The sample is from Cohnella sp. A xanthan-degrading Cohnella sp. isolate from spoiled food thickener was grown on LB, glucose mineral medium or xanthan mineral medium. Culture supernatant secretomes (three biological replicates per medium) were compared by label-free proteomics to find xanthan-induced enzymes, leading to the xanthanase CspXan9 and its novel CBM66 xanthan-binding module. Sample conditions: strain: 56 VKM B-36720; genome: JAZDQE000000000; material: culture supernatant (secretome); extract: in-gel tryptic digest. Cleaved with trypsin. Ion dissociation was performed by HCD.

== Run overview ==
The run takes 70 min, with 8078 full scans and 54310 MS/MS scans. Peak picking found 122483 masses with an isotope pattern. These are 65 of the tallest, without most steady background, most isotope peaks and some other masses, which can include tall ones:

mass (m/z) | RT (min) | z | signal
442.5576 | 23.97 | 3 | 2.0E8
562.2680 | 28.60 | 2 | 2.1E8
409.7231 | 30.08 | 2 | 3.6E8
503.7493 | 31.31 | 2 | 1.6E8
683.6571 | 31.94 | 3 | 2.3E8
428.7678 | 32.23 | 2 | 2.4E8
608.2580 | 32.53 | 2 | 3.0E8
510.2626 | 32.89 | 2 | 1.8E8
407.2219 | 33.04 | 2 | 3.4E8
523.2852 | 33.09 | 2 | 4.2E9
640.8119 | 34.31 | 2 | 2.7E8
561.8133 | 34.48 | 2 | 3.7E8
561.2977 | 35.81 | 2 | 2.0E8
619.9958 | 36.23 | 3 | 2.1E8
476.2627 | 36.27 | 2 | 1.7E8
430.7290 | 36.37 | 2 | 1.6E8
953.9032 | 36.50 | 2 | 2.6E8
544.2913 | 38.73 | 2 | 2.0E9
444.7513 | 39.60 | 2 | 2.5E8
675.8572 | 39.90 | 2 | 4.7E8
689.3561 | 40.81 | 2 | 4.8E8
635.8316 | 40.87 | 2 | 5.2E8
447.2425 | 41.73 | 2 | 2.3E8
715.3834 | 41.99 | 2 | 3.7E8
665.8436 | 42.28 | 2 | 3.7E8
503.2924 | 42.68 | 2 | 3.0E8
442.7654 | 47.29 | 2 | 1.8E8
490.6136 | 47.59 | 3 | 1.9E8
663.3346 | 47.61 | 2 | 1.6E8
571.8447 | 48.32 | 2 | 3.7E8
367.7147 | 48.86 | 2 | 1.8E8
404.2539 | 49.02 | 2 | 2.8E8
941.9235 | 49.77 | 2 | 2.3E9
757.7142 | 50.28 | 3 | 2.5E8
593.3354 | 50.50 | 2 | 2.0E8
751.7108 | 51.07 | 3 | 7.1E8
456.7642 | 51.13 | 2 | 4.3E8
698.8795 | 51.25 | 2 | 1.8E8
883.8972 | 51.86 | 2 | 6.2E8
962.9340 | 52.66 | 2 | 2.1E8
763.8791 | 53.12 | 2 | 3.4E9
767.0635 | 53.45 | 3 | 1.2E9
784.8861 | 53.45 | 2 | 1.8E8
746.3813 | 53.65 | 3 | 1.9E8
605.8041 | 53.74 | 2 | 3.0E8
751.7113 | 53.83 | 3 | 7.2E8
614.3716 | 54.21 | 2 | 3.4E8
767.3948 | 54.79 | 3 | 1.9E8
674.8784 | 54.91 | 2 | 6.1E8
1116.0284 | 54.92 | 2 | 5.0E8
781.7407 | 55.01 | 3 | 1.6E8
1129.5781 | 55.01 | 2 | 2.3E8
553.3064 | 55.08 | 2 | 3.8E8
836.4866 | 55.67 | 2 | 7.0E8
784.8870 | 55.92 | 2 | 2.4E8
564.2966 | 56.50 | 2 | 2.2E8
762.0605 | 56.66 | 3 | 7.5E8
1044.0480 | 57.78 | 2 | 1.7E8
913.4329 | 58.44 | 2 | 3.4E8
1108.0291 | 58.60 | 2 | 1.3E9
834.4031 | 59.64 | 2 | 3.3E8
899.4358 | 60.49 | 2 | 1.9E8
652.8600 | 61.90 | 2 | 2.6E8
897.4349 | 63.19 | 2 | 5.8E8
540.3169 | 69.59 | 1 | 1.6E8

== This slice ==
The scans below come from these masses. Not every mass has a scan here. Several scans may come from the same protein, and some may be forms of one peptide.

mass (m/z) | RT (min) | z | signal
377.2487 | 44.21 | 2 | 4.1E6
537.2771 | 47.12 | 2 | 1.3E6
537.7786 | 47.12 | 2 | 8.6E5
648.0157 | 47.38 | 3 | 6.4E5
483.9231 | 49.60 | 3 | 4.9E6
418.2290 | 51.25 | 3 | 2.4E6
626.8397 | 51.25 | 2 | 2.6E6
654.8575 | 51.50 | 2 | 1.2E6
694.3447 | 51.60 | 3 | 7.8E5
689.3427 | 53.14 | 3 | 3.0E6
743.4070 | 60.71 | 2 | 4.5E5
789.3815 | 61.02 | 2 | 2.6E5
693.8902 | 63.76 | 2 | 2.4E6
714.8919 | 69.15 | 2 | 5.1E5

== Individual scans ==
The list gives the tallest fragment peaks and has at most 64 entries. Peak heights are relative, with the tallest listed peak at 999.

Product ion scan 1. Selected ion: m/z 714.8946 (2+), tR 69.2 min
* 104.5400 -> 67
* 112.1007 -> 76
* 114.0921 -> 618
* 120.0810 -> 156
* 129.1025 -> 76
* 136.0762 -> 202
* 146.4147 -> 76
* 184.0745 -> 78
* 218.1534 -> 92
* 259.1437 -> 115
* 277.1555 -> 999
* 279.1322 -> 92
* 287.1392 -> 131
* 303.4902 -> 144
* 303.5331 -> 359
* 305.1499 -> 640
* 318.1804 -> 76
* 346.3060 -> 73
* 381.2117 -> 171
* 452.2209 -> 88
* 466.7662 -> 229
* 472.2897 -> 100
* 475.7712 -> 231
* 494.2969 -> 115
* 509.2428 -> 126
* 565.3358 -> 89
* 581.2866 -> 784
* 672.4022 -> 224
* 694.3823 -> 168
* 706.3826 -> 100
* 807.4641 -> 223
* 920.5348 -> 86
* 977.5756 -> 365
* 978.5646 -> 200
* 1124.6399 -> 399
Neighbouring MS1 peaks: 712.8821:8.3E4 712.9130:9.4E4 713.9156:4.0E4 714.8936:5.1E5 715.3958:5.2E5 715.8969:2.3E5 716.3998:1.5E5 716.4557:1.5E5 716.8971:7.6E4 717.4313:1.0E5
Peptide call: (+42.01)-VYFGLIEALYAK
Confidence in the match: 80%
From: Pitrilysin family protein (KB449_14310, A0ABT6TH27, Cohnella hashimotonis), if the peptide is right
Matched peaks: y2 +AK (218.1534), y3 +Y (381.2117), y4 +L (494.2969), y5 +A (565.3358), y6 +E (694.3823), y7 +I (807.4641), y8 +L (920.5348), y9 +G (977.5756), y10 +F (1124.6399), b2 +(+42.01)-VY (305.1499), b3 +F (452.2209), b4 +G (509.2428), y1-H2O (129.1025), b2-H2O (287.1392), a1 (114.0921), a2 (277.1555), parent-NH3++ (706.3826), int. FGL (318.1804), imm F (120.0810), imm Y (136.0762)

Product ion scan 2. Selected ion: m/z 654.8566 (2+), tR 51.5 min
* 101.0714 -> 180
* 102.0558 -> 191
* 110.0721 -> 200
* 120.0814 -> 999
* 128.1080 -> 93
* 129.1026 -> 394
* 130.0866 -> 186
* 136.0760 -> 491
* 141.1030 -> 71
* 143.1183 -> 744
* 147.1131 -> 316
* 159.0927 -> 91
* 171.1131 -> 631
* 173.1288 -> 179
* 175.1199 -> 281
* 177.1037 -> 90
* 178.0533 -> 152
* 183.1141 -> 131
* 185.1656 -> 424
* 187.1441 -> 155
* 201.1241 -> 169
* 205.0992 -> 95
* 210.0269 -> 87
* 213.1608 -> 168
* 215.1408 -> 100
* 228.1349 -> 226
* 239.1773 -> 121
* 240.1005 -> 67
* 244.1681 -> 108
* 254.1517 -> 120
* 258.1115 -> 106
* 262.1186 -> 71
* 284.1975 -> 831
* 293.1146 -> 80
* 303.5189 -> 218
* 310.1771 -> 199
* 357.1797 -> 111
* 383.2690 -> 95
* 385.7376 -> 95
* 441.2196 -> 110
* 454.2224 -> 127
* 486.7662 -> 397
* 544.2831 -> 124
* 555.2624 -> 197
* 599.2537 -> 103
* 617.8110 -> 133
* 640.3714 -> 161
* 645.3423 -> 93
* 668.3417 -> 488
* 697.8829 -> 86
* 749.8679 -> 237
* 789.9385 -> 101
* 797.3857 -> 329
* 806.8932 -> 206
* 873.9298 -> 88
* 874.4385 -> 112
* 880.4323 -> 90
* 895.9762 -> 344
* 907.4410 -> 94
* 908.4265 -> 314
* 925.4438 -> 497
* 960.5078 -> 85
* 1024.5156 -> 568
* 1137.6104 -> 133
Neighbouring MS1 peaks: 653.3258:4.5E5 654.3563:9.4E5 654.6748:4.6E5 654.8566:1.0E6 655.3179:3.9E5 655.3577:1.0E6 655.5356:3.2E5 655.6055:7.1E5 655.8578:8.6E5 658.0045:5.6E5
Peptide call: GIIVQEINMYK via the M+1 peak
Confidence in the match: 99%
From: Pitrilysin family protein (KB449_14310, A0ABT6TH27, Cohnella hashimotonis)
Matched peaks: y1 +K (147.1131), y2 +Y (310.1771), y3 +M (441.2196), y4 +N (555.2624), y5 +I (668.3417), y6 +E (797.3857), y7 +Q (925.4438), y8 +V (1024.5156), y9 +I (1137.6104), b2 +GI (171.1131), b3 +I (284.1975), b4 +V (383.2690), b6 +QE (640.3714), y1-H2O (129.1026), y1-NH3 (130.0866), y7-H2O (907.4410), y7-NH3 (908.4265), y7-H2O++ (454.2224), a2 (143.1183), parent-H2O++ (645.3423), int. IV-CO (185.1656), int. IV (213.1608), int. VQ (228.1349), int. QE-H2O (240.1005), int. QE (258.1115), int. VQE (357.1797), imm Q (101.0714), imm E (102.0558), imm Y (136.0760)

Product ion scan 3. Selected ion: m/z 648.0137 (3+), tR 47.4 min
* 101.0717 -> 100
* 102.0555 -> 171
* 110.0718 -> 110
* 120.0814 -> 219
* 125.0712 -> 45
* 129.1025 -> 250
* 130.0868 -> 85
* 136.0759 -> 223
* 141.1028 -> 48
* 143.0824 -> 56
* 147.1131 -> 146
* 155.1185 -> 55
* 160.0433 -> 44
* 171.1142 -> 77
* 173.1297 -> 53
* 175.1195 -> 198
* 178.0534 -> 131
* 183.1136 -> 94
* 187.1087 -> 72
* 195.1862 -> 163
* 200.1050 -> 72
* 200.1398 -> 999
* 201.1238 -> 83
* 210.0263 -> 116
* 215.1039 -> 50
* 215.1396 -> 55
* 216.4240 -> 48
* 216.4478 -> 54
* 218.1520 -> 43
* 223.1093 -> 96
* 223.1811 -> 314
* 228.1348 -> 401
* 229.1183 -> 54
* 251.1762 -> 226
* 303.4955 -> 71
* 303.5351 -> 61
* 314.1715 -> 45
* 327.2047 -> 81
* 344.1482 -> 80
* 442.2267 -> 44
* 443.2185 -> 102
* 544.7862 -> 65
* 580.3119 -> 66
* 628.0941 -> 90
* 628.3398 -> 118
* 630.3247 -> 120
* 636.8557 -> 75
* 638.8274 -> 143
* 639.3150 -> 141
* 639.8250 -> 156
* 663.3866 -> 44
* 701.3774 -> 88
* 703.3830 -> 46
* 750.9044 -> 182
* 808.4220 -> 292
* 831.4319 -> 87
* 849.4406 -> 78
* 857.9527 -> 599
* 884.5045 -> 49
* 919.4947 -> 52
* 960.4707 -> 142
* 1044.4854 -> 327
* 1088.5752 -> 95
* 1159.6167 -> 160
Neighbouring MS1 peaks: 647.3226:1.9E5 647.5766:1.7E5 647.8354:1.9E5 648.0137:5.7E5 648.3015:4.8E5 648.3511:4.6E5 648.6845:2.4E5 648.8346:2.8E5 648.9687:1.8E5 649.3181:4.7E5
Peptide call: NIVDVEIAKEQQTN(+0.98)ALR
Confidence in the match: 55%
Could also be: NIVDVEIAKEQQ(+0.98)TNALR, 35%
Too few site-determining ions to place the modification firmly.
From: Protein-export membrane protein SecF (secF, A0ABT6TGD8, Cohnella hashimotonis)
Matched peaks (first sequence): y1 +R (175.1195), y6 (703.3830), y7 +Q (831.4319), y8 +E (960.4707), y9 +K (1088.5752), y9++ (544.7862), y10 +A (1159.6167), y10++ (580.3119), y11++ +I (636.8557), y12++ +E (701.3774), y13++ +V (750.9044), y14++ +D (808.4220), y15++ +V (857.9527), b2 +NI (228.1348), b3 +V (327.2047), b4 +D (442.2267), y11-NH3++ (628.3398), y15-NH3++ (849.4406), a2 (200.1398), int. VD-CO (187.1087), int. VE-CO (201.1238), int. VD (215.1039), int. VE (229.1183), int. VDV (314.1715), int. DVE (344.1482), int. VDVE (443.2185), imm Q (101.0717), imm E (102.0555)

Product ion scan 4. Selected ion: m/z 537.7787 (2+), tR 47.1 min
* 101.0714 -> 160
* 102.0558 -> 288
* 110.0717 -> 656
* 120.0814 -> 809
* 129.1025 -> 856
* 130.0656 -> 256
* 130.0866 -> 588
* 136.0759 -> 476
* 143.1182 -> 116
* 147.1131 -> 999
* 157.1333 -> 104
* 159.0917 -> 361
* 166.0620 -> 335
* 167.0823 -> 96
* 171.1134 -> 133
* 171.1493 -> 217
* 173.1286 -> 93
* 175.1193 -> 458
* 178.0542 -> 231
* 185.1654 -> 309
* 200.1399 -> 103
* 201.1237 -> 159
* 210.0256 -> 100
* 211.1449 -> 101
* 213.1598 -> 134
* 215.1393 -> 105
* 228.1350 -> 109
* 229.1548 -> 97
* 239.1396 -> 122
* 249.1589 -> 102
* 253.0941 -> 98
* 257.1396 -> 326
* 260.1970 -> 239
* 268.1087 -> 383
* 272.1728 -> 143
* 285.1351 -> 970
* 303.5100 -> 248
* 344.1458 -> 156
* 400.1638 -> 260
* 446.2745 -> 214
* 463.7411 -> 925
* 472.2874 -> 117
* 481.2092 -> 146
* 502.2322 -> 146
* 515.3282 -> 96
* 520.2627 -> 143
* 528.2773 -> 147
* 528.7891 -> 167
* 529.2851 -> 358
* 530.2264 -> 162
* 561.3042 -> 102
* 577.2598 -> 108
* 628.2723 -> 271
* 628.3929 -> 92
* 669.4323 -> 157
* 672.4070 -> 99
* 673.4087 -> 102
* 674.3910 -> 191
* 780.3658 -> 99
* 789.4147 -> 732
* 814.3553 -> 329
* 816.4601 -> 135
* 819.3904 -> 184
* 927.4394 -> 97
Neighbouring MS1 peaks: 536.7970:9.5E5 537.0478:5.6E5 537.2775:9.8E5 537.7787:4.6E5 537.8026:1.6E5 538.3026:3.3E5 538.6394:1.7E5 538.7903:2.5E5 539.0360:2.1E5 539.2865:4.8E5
Peptide call: FHDIDWIK via the M+1 peak
Confidence in the match: 99%
From: Protein-export membrane protein SecF (secF, A0ABT6TGD8, Cohnella hashimotonis)
Matched peaks: y1 +K (147.1131), y2 +I (260.1970), y3 +W (446.2745), y4 +D (561.3042), y5 +I (674.3910), y6 +D (789.4147), y7++ +H (463.7411), b2 +FH (285.1351), b3 +D (400.1638), b5 +ID (628.2723), b6 +W (814.3553), b7 +I (927.4394), y1-H2O (129.1025), y1-NH3 (130.0866), a2 (257.1396), int. HD (253.0941), int. DID (344.1458), int. DIDW (530.2264), imm H (110.0717), imm F (120.0814), imm W (159.0917)

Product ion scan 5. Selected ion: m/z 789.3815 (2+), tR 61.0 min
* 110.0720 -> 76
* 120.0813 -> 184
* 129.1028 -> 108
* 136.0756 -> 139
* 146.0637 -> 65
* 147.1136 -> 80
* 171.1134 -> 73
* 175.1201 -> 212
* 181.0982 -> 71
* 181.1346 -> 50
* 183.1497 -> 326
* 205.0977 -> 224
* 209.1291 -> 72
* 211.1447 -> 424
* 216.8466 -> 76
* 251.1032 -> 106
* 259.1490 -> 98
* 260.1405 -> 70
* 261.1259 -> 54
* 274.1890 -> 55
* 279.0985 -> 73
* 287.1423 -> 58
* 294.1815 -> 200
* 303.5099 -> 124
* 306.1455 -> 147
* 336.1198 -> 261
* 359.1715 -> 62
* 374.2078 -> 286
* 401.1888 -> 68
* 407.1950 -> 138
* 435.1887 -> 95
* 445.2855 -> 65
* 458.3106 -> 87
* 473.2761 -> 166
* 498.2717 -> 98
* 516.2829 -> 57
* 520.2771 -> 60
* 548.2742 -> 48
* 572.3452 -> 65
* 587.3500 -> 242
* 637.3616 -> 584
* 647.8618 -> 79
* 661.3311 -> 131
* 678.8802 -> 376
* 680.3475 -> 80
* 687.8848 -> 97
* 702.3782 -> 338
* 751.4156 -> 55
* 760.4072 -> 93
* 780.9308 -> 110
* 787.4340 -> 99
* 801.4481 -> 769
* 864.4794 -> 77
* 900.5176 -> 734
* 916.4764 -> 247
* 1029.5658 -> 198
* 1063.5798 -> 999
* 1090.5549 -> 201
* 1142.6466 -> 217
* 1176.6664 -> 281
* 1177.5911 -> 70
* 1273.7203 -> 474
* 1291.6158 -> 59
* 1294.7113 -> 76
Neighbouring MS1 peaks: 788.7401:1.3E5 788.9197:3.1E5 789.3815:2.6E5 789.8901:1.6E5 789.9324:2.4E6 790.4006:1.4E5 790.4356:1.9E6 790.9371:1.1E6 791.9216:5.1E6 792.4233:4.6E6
Peptide call: (+42.01)-MLNSPEAIAGEFTR
Confidence in the match: 30%
From: Pitrilysin family protein (KB449_14310, A0ABT6TH27, Cohnella hashimotonis), if the peptide is right
Matched peaks: y1 +R (175.1201), y6 (680.3475), y10 (1090.5549), y11 +S (1177.5911), y12 +N (1291.6158), b2 +(+42.01)-ML (287.1423), b3 +N (401.1888), a1 (146.0637), a2 (259.1490), imm F (120.0813)

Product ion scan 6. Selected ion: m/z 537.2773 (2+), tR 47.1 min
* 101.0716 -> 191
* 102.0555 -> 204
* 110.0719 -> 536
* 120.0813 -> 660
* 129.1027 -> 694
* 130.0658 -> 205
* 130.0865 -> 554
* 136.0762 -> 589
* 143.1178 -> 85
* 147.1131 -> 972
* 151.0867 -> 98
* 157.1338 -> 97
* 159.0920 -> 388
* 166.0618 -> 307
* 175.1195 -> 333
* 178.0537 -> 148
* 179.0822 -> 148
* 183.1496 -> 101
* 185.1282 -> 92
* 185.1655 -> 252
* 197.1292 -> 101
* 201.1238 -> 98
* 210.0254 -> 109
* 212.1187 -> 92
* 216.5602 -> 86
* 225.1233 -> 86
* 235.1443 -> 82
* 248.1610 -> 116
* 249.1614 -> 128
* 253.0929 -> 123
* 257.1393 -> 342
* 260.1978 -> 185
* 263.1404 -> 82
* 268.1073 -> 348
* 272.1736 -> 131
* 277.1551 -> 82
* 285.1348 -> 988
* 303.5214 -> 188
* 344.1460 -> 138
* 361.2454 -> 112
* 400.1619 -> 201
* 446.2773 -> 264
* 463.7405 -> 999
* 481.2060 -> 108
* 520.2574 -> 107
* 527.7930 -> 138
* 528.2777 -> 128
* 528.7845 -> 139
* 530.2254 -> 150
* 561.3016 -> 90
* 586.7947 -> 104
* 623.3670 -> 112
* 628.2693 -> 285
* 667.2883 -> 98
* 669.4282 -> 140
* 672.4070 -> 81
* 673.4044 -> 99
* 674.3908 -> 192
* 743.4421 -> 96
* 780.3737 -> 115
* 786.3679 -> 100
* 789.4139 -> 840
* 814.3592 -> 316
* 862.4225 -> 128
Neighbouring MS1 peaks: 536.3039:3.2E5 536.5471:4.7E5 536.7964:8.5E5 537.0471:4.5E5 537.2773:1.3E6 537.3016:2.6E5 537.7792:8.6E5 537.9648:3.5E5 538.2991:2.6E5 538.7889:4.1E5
Peptide call: FHDIDWIK
Confidence in the match: 99%
From: Protein-export membrane protein SecF (secF, A0ABT6TGD8, Cohnella hashimotonis)
Matched peaks: y1 +K (147.1131), y2 +I (260.1978), y3 +W (446.2773), y4 +D (561.3016), y5 +I (674.3908), y6 +D (789.4139), y7++ +H (463.7405), b2 +FH (285.1348), b3 +D (400.1619), b5 +ID (628.2693), b6 +W (814.3592), y1-H2O (129.1027), y1-NH3 (130.0865), a2 (257.1393), int. HD (253.0929), int. DID (344.1460), int. HDID (481.2060), int. DIDW (530.2254), imm H (110.0719), imm F (120.0813), imm W (159.0920)

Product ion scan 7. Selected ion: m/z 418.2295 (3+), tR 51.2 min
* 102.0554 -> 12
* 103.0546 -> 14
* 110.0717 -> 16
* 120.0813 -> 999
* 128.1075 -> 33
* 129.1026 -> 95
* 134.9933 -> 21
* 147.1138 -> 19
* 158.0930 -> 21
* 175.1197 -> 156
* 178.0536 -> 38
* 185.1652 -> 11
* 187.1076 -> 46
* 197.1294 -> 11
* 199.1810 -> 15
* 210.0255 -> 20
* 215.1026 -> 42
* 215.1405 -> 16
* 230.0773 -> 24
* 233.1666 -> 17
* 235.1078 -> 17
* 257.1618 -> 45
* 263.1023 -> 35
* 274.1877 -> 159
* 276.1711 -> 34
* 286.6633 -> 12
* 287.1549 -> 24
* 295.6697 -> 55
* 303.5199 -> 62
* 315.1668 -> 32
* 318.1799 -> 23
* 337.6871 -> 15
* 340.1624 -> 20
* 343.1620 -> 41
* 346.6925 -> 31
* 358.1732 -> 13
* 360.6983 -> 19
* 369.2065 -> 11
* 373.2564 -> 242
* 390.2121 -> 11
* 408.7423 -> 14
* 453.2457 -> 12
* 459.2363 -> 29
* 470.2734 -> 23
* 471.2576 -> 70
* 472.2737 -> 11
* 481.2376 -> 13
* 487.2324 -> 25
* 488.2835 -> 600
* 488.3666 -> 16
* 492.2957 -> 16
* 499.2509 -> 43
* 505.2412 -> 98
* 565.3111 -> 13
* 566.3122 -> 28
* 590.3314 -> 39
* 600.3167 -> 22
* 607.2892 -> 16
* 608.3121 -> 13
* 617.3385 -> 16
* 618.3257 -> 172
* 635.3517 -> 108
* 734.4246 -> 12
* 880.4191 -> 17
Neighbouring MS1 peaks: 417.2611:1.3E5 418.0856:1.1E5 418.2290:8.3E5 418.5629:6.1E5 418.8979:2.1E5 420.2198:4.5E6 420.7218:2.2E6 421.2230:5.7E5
Peptide call: FKGGDLFDVVR
Confidence in the match: 98%
From: Pitrilysin family protein (KB449_14310, A0ABT6TH27, Cohnella hashimotonis)
Matched peaks: y1 +R (175.1197), y2 +V (274.1877), y3 +V (373.2564), y4 +D (488.2835), y5 +F (635.3517), y5++ (318.1799), y10+++ (369.2065), b2 +FK (276.1711), b4 +GG (390.2121), b5 +D (505.2412), b6 +L (618.3257), b8 +FD (880.4191), y1-NH3 (158.0930), y2-NH3 (257.1618), y4-H2O (470.2734), y4-NH3 (471.2576), y5-H2O (617.3385), b5-H2O (487.2324), b6-H2O (600.3167), a6 (590.3314), int. DV-CO (187.1076), int. DV (215.1026), int. GGD (230.0773), int. FD-CO (235.1078), int. FD (263.1023), int. GGDL (343.1620), int. KGGD (358.1732), imm F (120.0813)

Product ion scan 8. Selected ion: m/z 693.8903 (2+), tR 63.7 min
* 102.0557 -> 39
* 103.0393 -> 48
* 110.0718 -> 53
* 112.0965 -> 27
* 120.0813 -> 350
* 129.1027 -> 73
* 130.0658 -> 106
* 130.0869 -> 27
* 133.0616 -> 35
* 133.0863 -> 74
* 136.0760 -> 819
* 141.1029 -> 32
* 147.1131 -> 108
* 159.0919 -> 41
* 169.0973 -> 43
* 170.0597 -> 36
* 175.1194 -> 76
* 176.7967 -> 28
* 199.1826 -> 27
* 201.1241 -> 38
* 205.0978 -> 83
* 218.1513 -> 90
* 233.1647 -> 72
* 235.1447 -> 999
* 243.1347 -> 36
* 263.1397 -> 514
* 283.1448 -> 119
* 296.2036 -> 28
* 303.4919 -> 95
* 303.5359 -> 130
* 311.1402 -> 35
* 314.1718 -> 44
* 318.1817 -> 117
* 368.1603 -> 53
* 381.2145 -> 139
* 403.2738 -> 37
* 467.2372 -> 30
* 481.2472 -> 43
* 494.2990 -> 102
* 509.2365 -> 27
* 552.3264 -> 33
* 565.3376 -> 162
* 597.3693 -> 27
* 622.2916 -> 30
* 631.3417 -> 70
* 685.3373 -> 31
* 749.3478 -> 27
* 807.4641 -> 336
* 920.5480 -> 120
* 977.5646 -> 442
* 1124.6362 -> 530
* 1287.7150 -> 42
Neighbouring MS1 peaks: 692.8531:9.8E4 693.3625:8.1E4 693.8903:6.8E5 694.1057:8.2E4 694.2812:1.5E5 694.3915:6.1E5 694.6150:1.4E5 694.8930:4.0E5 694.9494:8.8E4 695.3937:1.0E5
Peptide call: VYFGLIEALYAK
Confidence in the match: 99%
From: Pitrilysin family protein (KB449_14310, A0ABT6TH27, Cohnella hashimotonis)
Matched peaks: y1 +K (147.1131), y2 +A (218.1513), y3 +Y (381.2145), y4 +L (494.2990), y5 +A (565.3376), y7 +IE (807.4641), y8 +L (920.5480), y9 +G (977.5646), y10 +F (1124.6362), y11 +Y (1287.7150), b2 +VY (263.1397), y1-H2O (129.1027), y1-NH3 (130.0869), y2-NH3 (201.1241), a2 (235.1447), int. FG (205.0978), int. IE (243.1347), int. YF-CO (283.1448), int. YF (311.1402), int. IEA (314.1718), int. FGL (318.1817), int. YFG (368.1603), int. YFGL (481.2472), imm E (102.0557), imm F (120.0813), imm Y (136.0760)

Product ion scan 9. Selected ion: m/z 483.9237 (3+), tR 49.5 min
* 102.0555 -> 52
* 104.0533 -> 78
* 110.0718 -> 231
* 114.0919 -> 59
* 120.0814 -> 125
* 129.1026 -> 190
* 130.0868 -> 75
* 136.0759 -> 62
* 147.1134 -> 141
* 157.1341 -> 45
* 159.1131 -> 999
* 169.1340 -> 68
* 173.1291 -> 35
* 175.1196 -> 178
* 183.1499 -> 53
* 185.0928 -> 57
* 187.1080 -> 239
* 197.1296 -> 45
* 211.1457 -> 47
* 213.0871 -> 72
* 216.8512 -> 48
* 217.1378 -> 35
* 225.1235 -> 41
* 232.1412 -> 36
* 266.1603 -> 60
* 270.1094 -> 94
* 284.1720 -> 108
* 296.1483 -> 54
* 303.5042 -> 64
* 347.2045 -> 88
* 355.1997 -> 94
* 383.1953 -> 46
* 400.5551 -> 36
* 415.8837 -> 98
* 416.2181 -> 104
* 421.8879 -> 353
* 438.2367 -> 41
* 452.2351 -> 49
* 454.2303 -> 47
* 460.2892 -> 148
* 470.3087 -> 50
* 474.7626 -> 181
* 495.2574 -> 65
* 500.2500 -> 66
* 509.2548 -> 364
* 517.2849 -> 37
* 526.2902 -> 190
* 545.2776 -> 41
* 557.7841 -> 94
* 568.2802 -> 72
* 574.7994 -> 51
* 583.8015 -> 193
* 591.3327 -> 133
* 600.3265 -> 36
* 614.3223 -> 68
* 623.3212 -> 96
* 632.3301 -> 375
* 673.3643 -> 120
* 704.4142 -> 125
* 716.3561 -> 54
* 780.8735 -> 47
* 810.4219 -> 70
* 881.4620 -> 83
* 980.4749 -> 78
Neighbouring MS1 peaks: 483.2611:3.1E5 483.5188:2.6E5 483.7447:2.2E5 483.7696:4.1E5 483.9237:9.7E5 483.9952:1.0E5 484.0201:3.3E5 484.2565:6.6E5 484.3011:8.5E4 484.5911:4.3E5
Peptide call: SVPDGIAHFLEHK
Confidence in the match: 99%
From: Pitrilysin family protein (KB449_14310, A0ABT6TH27, Cohnella hashimotonis)
Matched peaks: y1 +K (147.1134), y2 +H (284.1720), y4 +LE (526.2902), y5 +F (673.3643), y6 +H (810.4219), y7 +A (881.4620), y11++ (632.3301), y11+++ (421.8879), b2 +SV (187.1080), b11++ (583.8015), y1-H2O (129.1026), y1-NH3 (130.0868), y2-H2O (266.1603), y9-H2O++ (517.2849), y11-H2O++ (623.3212), b11-H2O++ (574.7994), a2 (159.1131), int. VP-CO (169.1340), int. PD-CO (185.0928), int. VP (197.1296), int. PD (213.0871), int. PDG (270.1094), int. PDGI (383.1953), int. PDGIA (454.2303), imm E (102.0555), imm H (110.0718), imm F (120.0814)

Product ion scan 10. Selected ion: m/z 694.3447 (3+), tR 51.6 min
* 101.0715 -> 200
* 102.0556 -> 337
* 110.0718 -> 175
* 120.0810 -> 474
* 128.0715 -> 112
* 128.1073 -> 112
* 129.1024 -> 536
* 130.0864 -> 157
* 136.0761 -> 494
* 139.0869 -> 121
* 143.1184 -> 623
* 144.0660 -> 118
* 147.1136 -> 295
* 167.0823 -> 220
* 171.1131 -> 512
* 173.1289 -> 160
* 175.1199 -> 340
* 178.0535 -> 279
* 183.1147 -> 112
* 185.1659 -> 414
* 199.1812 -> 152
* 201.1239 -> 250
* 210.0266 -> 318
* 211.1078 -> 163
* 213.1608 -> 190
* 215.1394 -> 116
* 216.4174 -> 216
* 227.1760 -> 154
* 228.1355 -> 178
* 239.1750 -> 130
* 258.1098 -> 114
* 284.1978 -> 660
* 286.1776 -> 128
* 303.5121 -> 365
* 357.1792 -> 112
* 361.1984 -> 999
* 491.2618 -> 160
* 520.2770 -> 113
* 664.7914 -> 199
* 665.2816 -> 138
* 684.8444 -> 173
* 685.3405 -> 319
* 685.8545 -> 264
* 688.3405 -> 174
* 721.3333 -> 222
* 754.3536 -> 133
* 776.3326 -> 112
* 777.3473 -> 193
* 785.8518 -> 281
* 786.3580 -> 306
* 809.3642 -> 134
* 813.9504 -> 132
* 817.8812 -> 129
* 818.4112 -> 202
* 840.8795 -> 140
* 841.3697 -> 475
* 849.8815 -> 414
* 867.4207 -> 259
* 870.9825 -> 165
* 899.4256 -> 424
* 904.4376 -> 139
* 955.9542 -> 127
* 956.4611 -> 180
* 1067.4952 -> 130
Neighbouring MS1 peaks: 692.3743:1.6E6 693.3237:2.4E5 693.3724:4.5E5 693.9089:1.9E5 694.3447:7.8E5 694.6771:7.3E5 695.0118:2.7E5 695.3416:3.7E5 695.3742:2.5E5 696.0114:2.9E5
Peptide call: GIIVQEINM(+15.99)YKDNADWR
Confidence in the match: 99%
From: Pitrilysin family protein (KB449_14310, A0ABT6TH27, Cohnella hashimotonis)
Matched peaks: y1 +R (175.1199), y2 +W (361.1984), y6 (776.3326), y7 +K (904.4376), y8 +Y (1067.4952), y10++ +NM(+15.99) (664.7914), y11++ +I (721.3333), y12++ +E (785.8518), y13++ +Q (849.8815), y14++ +V (899.4256), y15++ +I (955.9542), b2 +GI (171.1131), b3 +I (284.1978), y12-NH3++ (777.3473), y13-CH4SO++ (817.8812), y13-H2O++ (840.8795), y13-NH3++ (841.3697), y14-CH4SO++ (867.4207), a2 (143.1184), parent-H2O+++ (688.3405), int. IV-CO (185.1659), int. II-CO (199.1812), int. IV (213.1608), int. II (227.1760), int. VQ (228.1355), int. QE (258.1098), int. VQE (357.1792), imm Q (101.0715), imm E (102.0556), imm Y (136.0761), y12++ 13C (786.3580), y15++ 13C (956.4611)

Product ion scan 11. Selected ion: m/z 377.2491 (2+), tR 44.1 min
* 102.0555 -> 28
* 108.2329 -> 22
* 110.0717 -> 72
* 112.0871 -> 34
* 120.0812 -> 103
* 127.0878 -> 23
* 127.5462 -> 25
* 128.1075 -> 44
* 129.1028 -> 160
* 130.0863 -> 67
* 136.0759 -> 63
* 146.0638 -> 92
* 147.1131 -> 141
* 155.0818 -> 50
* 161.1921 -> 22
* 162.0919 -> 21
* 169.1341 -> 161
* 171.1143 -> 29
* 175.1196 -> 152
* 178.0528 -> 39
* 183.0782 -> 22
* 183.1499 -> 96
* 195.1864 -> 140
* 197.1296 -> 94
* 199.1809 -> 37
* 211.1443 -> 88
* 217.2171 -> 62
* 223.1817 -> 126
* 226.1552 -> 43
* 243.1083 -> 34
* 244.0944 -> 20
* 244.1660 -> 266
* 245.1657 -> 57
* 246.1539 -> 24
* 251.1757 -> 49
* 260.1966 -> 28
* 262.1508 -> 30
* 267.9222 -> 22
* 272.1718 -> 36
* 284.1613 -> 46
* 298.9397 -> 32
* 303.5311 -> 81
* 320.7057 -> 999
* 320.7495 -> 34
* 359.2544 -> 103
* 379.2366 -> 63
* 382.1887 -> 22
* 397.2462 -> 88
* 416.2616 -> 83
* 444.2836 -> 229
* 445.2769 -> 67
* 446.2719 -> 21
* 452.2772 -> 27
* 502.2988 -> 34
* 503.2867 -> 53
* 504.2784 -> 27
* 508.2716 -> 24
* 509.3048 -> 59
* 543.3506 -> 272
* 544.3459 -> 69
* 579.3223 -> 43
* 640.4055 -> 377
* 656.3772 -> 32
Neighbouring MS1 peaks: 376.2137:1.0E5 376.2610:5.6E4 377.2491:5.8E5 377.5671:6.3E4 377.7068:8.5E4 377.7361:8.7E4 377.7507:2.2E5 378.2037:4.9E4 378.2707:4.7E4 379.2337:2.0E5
Peptide call: LPVSLPK
Confidence in the match: 98%
From: Pitrilysin family protein (KB449_14310, A0ABT6TH27, Cohnella hashimotonis)
Matched peaks: y1 +K (147.1131), y2 +P (244.1660), y4 +SL (444.2836), y5 +V (543.3506), y6 +P (640.4055), y6++ (320.7057), b2 +LP (211.1443), b4 +VS (397.2462), y1-H2O (129.1028), y1-NH3 (130.0863), y2-H2O (226.1552), b4-H2O (379.2366), a2 (183.1499), int. PV-CO (169.1341), int. PV (197.1296), int. PVS (284.1613)

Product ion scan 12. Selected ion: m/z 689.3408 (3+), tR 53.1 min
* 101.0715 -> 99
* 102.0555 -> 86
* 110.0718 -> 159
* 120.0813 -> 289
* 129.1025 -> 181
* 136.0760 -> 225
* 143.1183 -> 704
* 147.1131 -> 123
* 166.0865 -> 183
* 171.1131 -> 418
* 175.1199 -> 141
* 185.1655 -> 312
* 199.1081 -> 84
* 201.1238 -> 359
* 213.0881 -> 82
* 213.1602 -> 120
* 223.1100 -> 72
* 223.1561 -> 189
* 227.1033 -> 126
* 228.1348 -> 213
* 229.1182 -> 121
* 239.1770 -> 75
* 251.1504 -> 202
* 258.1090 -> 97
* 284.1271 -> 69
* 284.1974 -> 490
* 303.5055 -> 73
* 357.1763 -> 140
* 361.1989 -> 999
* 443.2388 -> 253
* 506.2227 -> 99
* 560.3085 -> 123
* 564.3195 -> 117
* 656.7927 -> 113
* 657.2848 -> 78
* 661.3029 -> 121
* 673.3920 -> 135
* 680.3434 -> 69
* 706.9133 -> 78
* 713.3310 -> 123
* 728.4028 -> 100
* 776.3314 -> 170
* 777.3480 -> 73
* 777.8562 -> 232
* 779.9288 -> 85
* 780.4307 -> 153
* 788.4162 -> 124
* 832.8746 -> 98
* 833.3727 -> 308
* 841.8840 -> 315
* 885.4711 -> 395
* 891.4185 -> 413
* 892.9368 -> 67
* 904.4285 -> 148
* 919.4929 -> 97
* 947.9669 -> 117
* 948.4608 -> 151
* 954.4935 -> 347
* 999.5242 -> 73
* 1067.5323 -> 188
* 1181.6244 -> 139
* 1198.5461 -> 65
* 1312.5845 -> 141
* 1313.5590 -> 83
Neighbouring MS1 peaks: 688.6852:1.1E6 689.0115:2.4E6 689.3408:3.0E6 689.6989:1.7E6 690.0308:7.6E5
Peptide call: GIIVQEINMYKDNADWR via the M+1 peak
Confidence in the match: 90%
From: Pitrilysin family protein (KB449_14310, A0ABT6TH27, Cohnella hashimotonis)
Matched peaks: y1 +R (175.1199), y2 +W (361.1989), y5 +NAD (661.3029), y6 +D (776.3314), y7 +K (904.4285), y10 +NMY (1312.5845), y10++ (656.7927), y11++ +I (713.3310), y12++ +E (777.8562), y13++ +Q (841.8840), y14++ +V (891.4185), y15++ +I (947.9669), b2 +GI (171.1131), b3 +I (284.1974), y13-H2O++ (832.8746), y13-NH3++ (833.3727), a2 (143.1183), int. IV-CO (185.1655), int. IV (213.1602), int. VQ (228.1348), int. QE (258.1090), int. VQE (357.1763), imm Q (101.0715), imm E (102.0555), imm Y (136.0760), y15++ 13C (948.4608)

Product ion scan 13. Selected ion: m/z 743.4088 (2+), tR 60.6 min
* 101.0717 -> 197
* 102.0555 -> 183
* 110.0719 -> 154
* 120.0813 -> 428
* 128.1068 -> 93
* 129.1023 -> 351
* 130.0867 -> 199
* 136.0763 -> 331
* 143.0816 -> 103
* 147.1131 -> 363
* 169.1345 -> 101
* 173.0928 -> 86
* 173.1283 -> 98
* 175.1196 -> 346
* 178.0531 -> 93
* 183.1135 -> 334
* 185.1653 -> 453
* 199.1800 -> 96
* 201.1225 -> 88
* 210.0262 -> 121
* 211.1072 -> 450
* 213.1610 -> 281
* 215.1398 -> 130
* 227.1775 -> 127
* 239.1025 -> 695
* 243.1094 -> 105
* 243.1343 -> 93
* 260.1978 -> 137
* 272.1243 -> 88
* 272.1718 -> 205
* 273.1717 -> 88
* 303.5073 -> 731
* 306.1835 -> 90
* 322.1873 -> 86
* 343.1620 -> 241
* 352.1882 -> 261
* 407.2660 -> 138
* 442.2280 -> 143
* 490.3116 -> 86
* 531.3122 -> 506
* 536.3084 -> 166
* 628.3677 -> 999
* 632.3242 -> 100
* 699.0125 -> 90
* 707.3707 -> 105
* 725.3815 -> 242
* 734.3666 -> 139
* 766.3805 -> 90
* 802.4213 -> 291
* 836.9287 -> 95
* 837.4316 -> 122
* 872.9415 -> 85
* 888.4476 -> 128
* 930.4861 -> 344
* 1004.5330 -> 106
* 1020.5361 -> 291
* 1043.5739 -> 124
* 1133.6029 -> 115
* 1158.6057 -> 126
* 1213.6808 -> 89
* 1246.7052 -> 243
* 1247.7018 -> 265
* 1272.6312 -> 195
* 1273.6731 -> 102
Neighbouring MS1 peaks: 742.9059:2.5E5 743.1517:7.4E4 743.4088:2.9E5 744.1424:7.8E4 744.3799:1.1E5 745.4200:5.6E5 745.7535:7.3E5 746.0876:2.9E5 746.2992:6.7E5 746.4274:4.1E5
Peptide call: VLNDIQGLYFFR via the M+1 peak
Confidence in the match: 99%
From: GTP pyrophosphokinase family protein (KB449_08210, A0ABT6TEG1, Cohnella hashimotonis)
Matched peaks: y1 +R (175.1196), y2 +F (322.1873), y4 +YF (632.3242), y6 +GL (802.4213), y7 +Q (930.4861), y8 +I (1043.5739), y9 +D (1158.6057), y10 +N (1272.6312), b2 +VL (213.1610), b4 +ND (442.2280), a2 (185.1653), int. LND (343.1620), imm Q (101.0717), imm F (120.0813), imm Y (136.0763)

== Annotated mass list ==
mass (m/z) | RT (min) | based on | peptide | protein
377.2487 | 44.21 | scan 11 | LPVSLPK | Pitrilysin family protein (A0ABT6TH27)
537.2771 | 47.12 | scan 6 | FHDIDWIK | secF
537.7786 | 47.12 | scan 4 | FHDIDWIK via the M+1 peak | secF
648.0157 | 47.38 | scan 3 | NIVDVEIAKEQQTN(+0.98)ALR (site uncertain) | secF
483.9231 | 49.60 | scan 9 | SVPDGIAHFLEHK | Pitrilysin family protein (A0ABT6TH27)
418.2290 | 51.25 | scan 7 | FKGGDLFDVVR | Pitrilysin family protein (A0ABT6TH27)
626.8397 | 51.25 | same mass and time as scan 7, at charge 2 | FKGGDLFDVVR | Pitrilysin family protein (A0ABT6TH27)
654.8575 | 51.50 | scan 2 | GIIVQEINMYK via the M+1 peak | Pitrilysin family protein (A0ABT6TH27)
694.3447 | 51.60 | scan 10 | GIIVQEINM(+15.99)YKDNADWR | Pitrilysin family protein (A0ABT6TH27)
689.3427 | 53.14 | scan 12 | GIIVQEINMYKDNADWR via the M+1 peak | Pitrilysin family protein (A0ABT6TH27)
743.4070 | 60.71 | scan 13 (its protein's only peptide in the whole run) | VLNDIQGLYFFR via the M+1 peak | GTP pyrophosphokinase family protein (A0ABT6TEG1) (rests on one peptide)
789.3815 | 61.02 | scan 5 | (+42.01)-MLNSPEAIAGEFTR (only a guess) | Pitrilysin family protein (A0ABT6TH27), if the peptide is right
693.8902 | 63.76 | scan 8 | VYFGLIEALYAK | Pitrilysin family protein (A0ABT6TH27)
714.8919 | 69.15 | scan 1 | (+42.01)-VYFGLIEALYAK (uncertain) | Pitrilysin family protein (A0ABT6TH27), if the peptide is right

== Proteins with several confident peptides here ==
- Scans 2, 7, 8, 9, 10, 11 and 12: 6 peptides of Pitrilysin family protein (KB449_14310, A0ABT6TH27, Cohnella hashimotonis). These scans cover residues 59-71, 136-164, 251-257 and 385-395 of its 428 residues. Scans 1 and 5 may belong here too.
- Scans 3, 4 and 6: 2 peptides of Protein-export membrane protein SecF (secF, A0ABT6TGD8, Cohnella hashimotonis). These scans cover residues 5-12 and 116-132 of its 302 residues.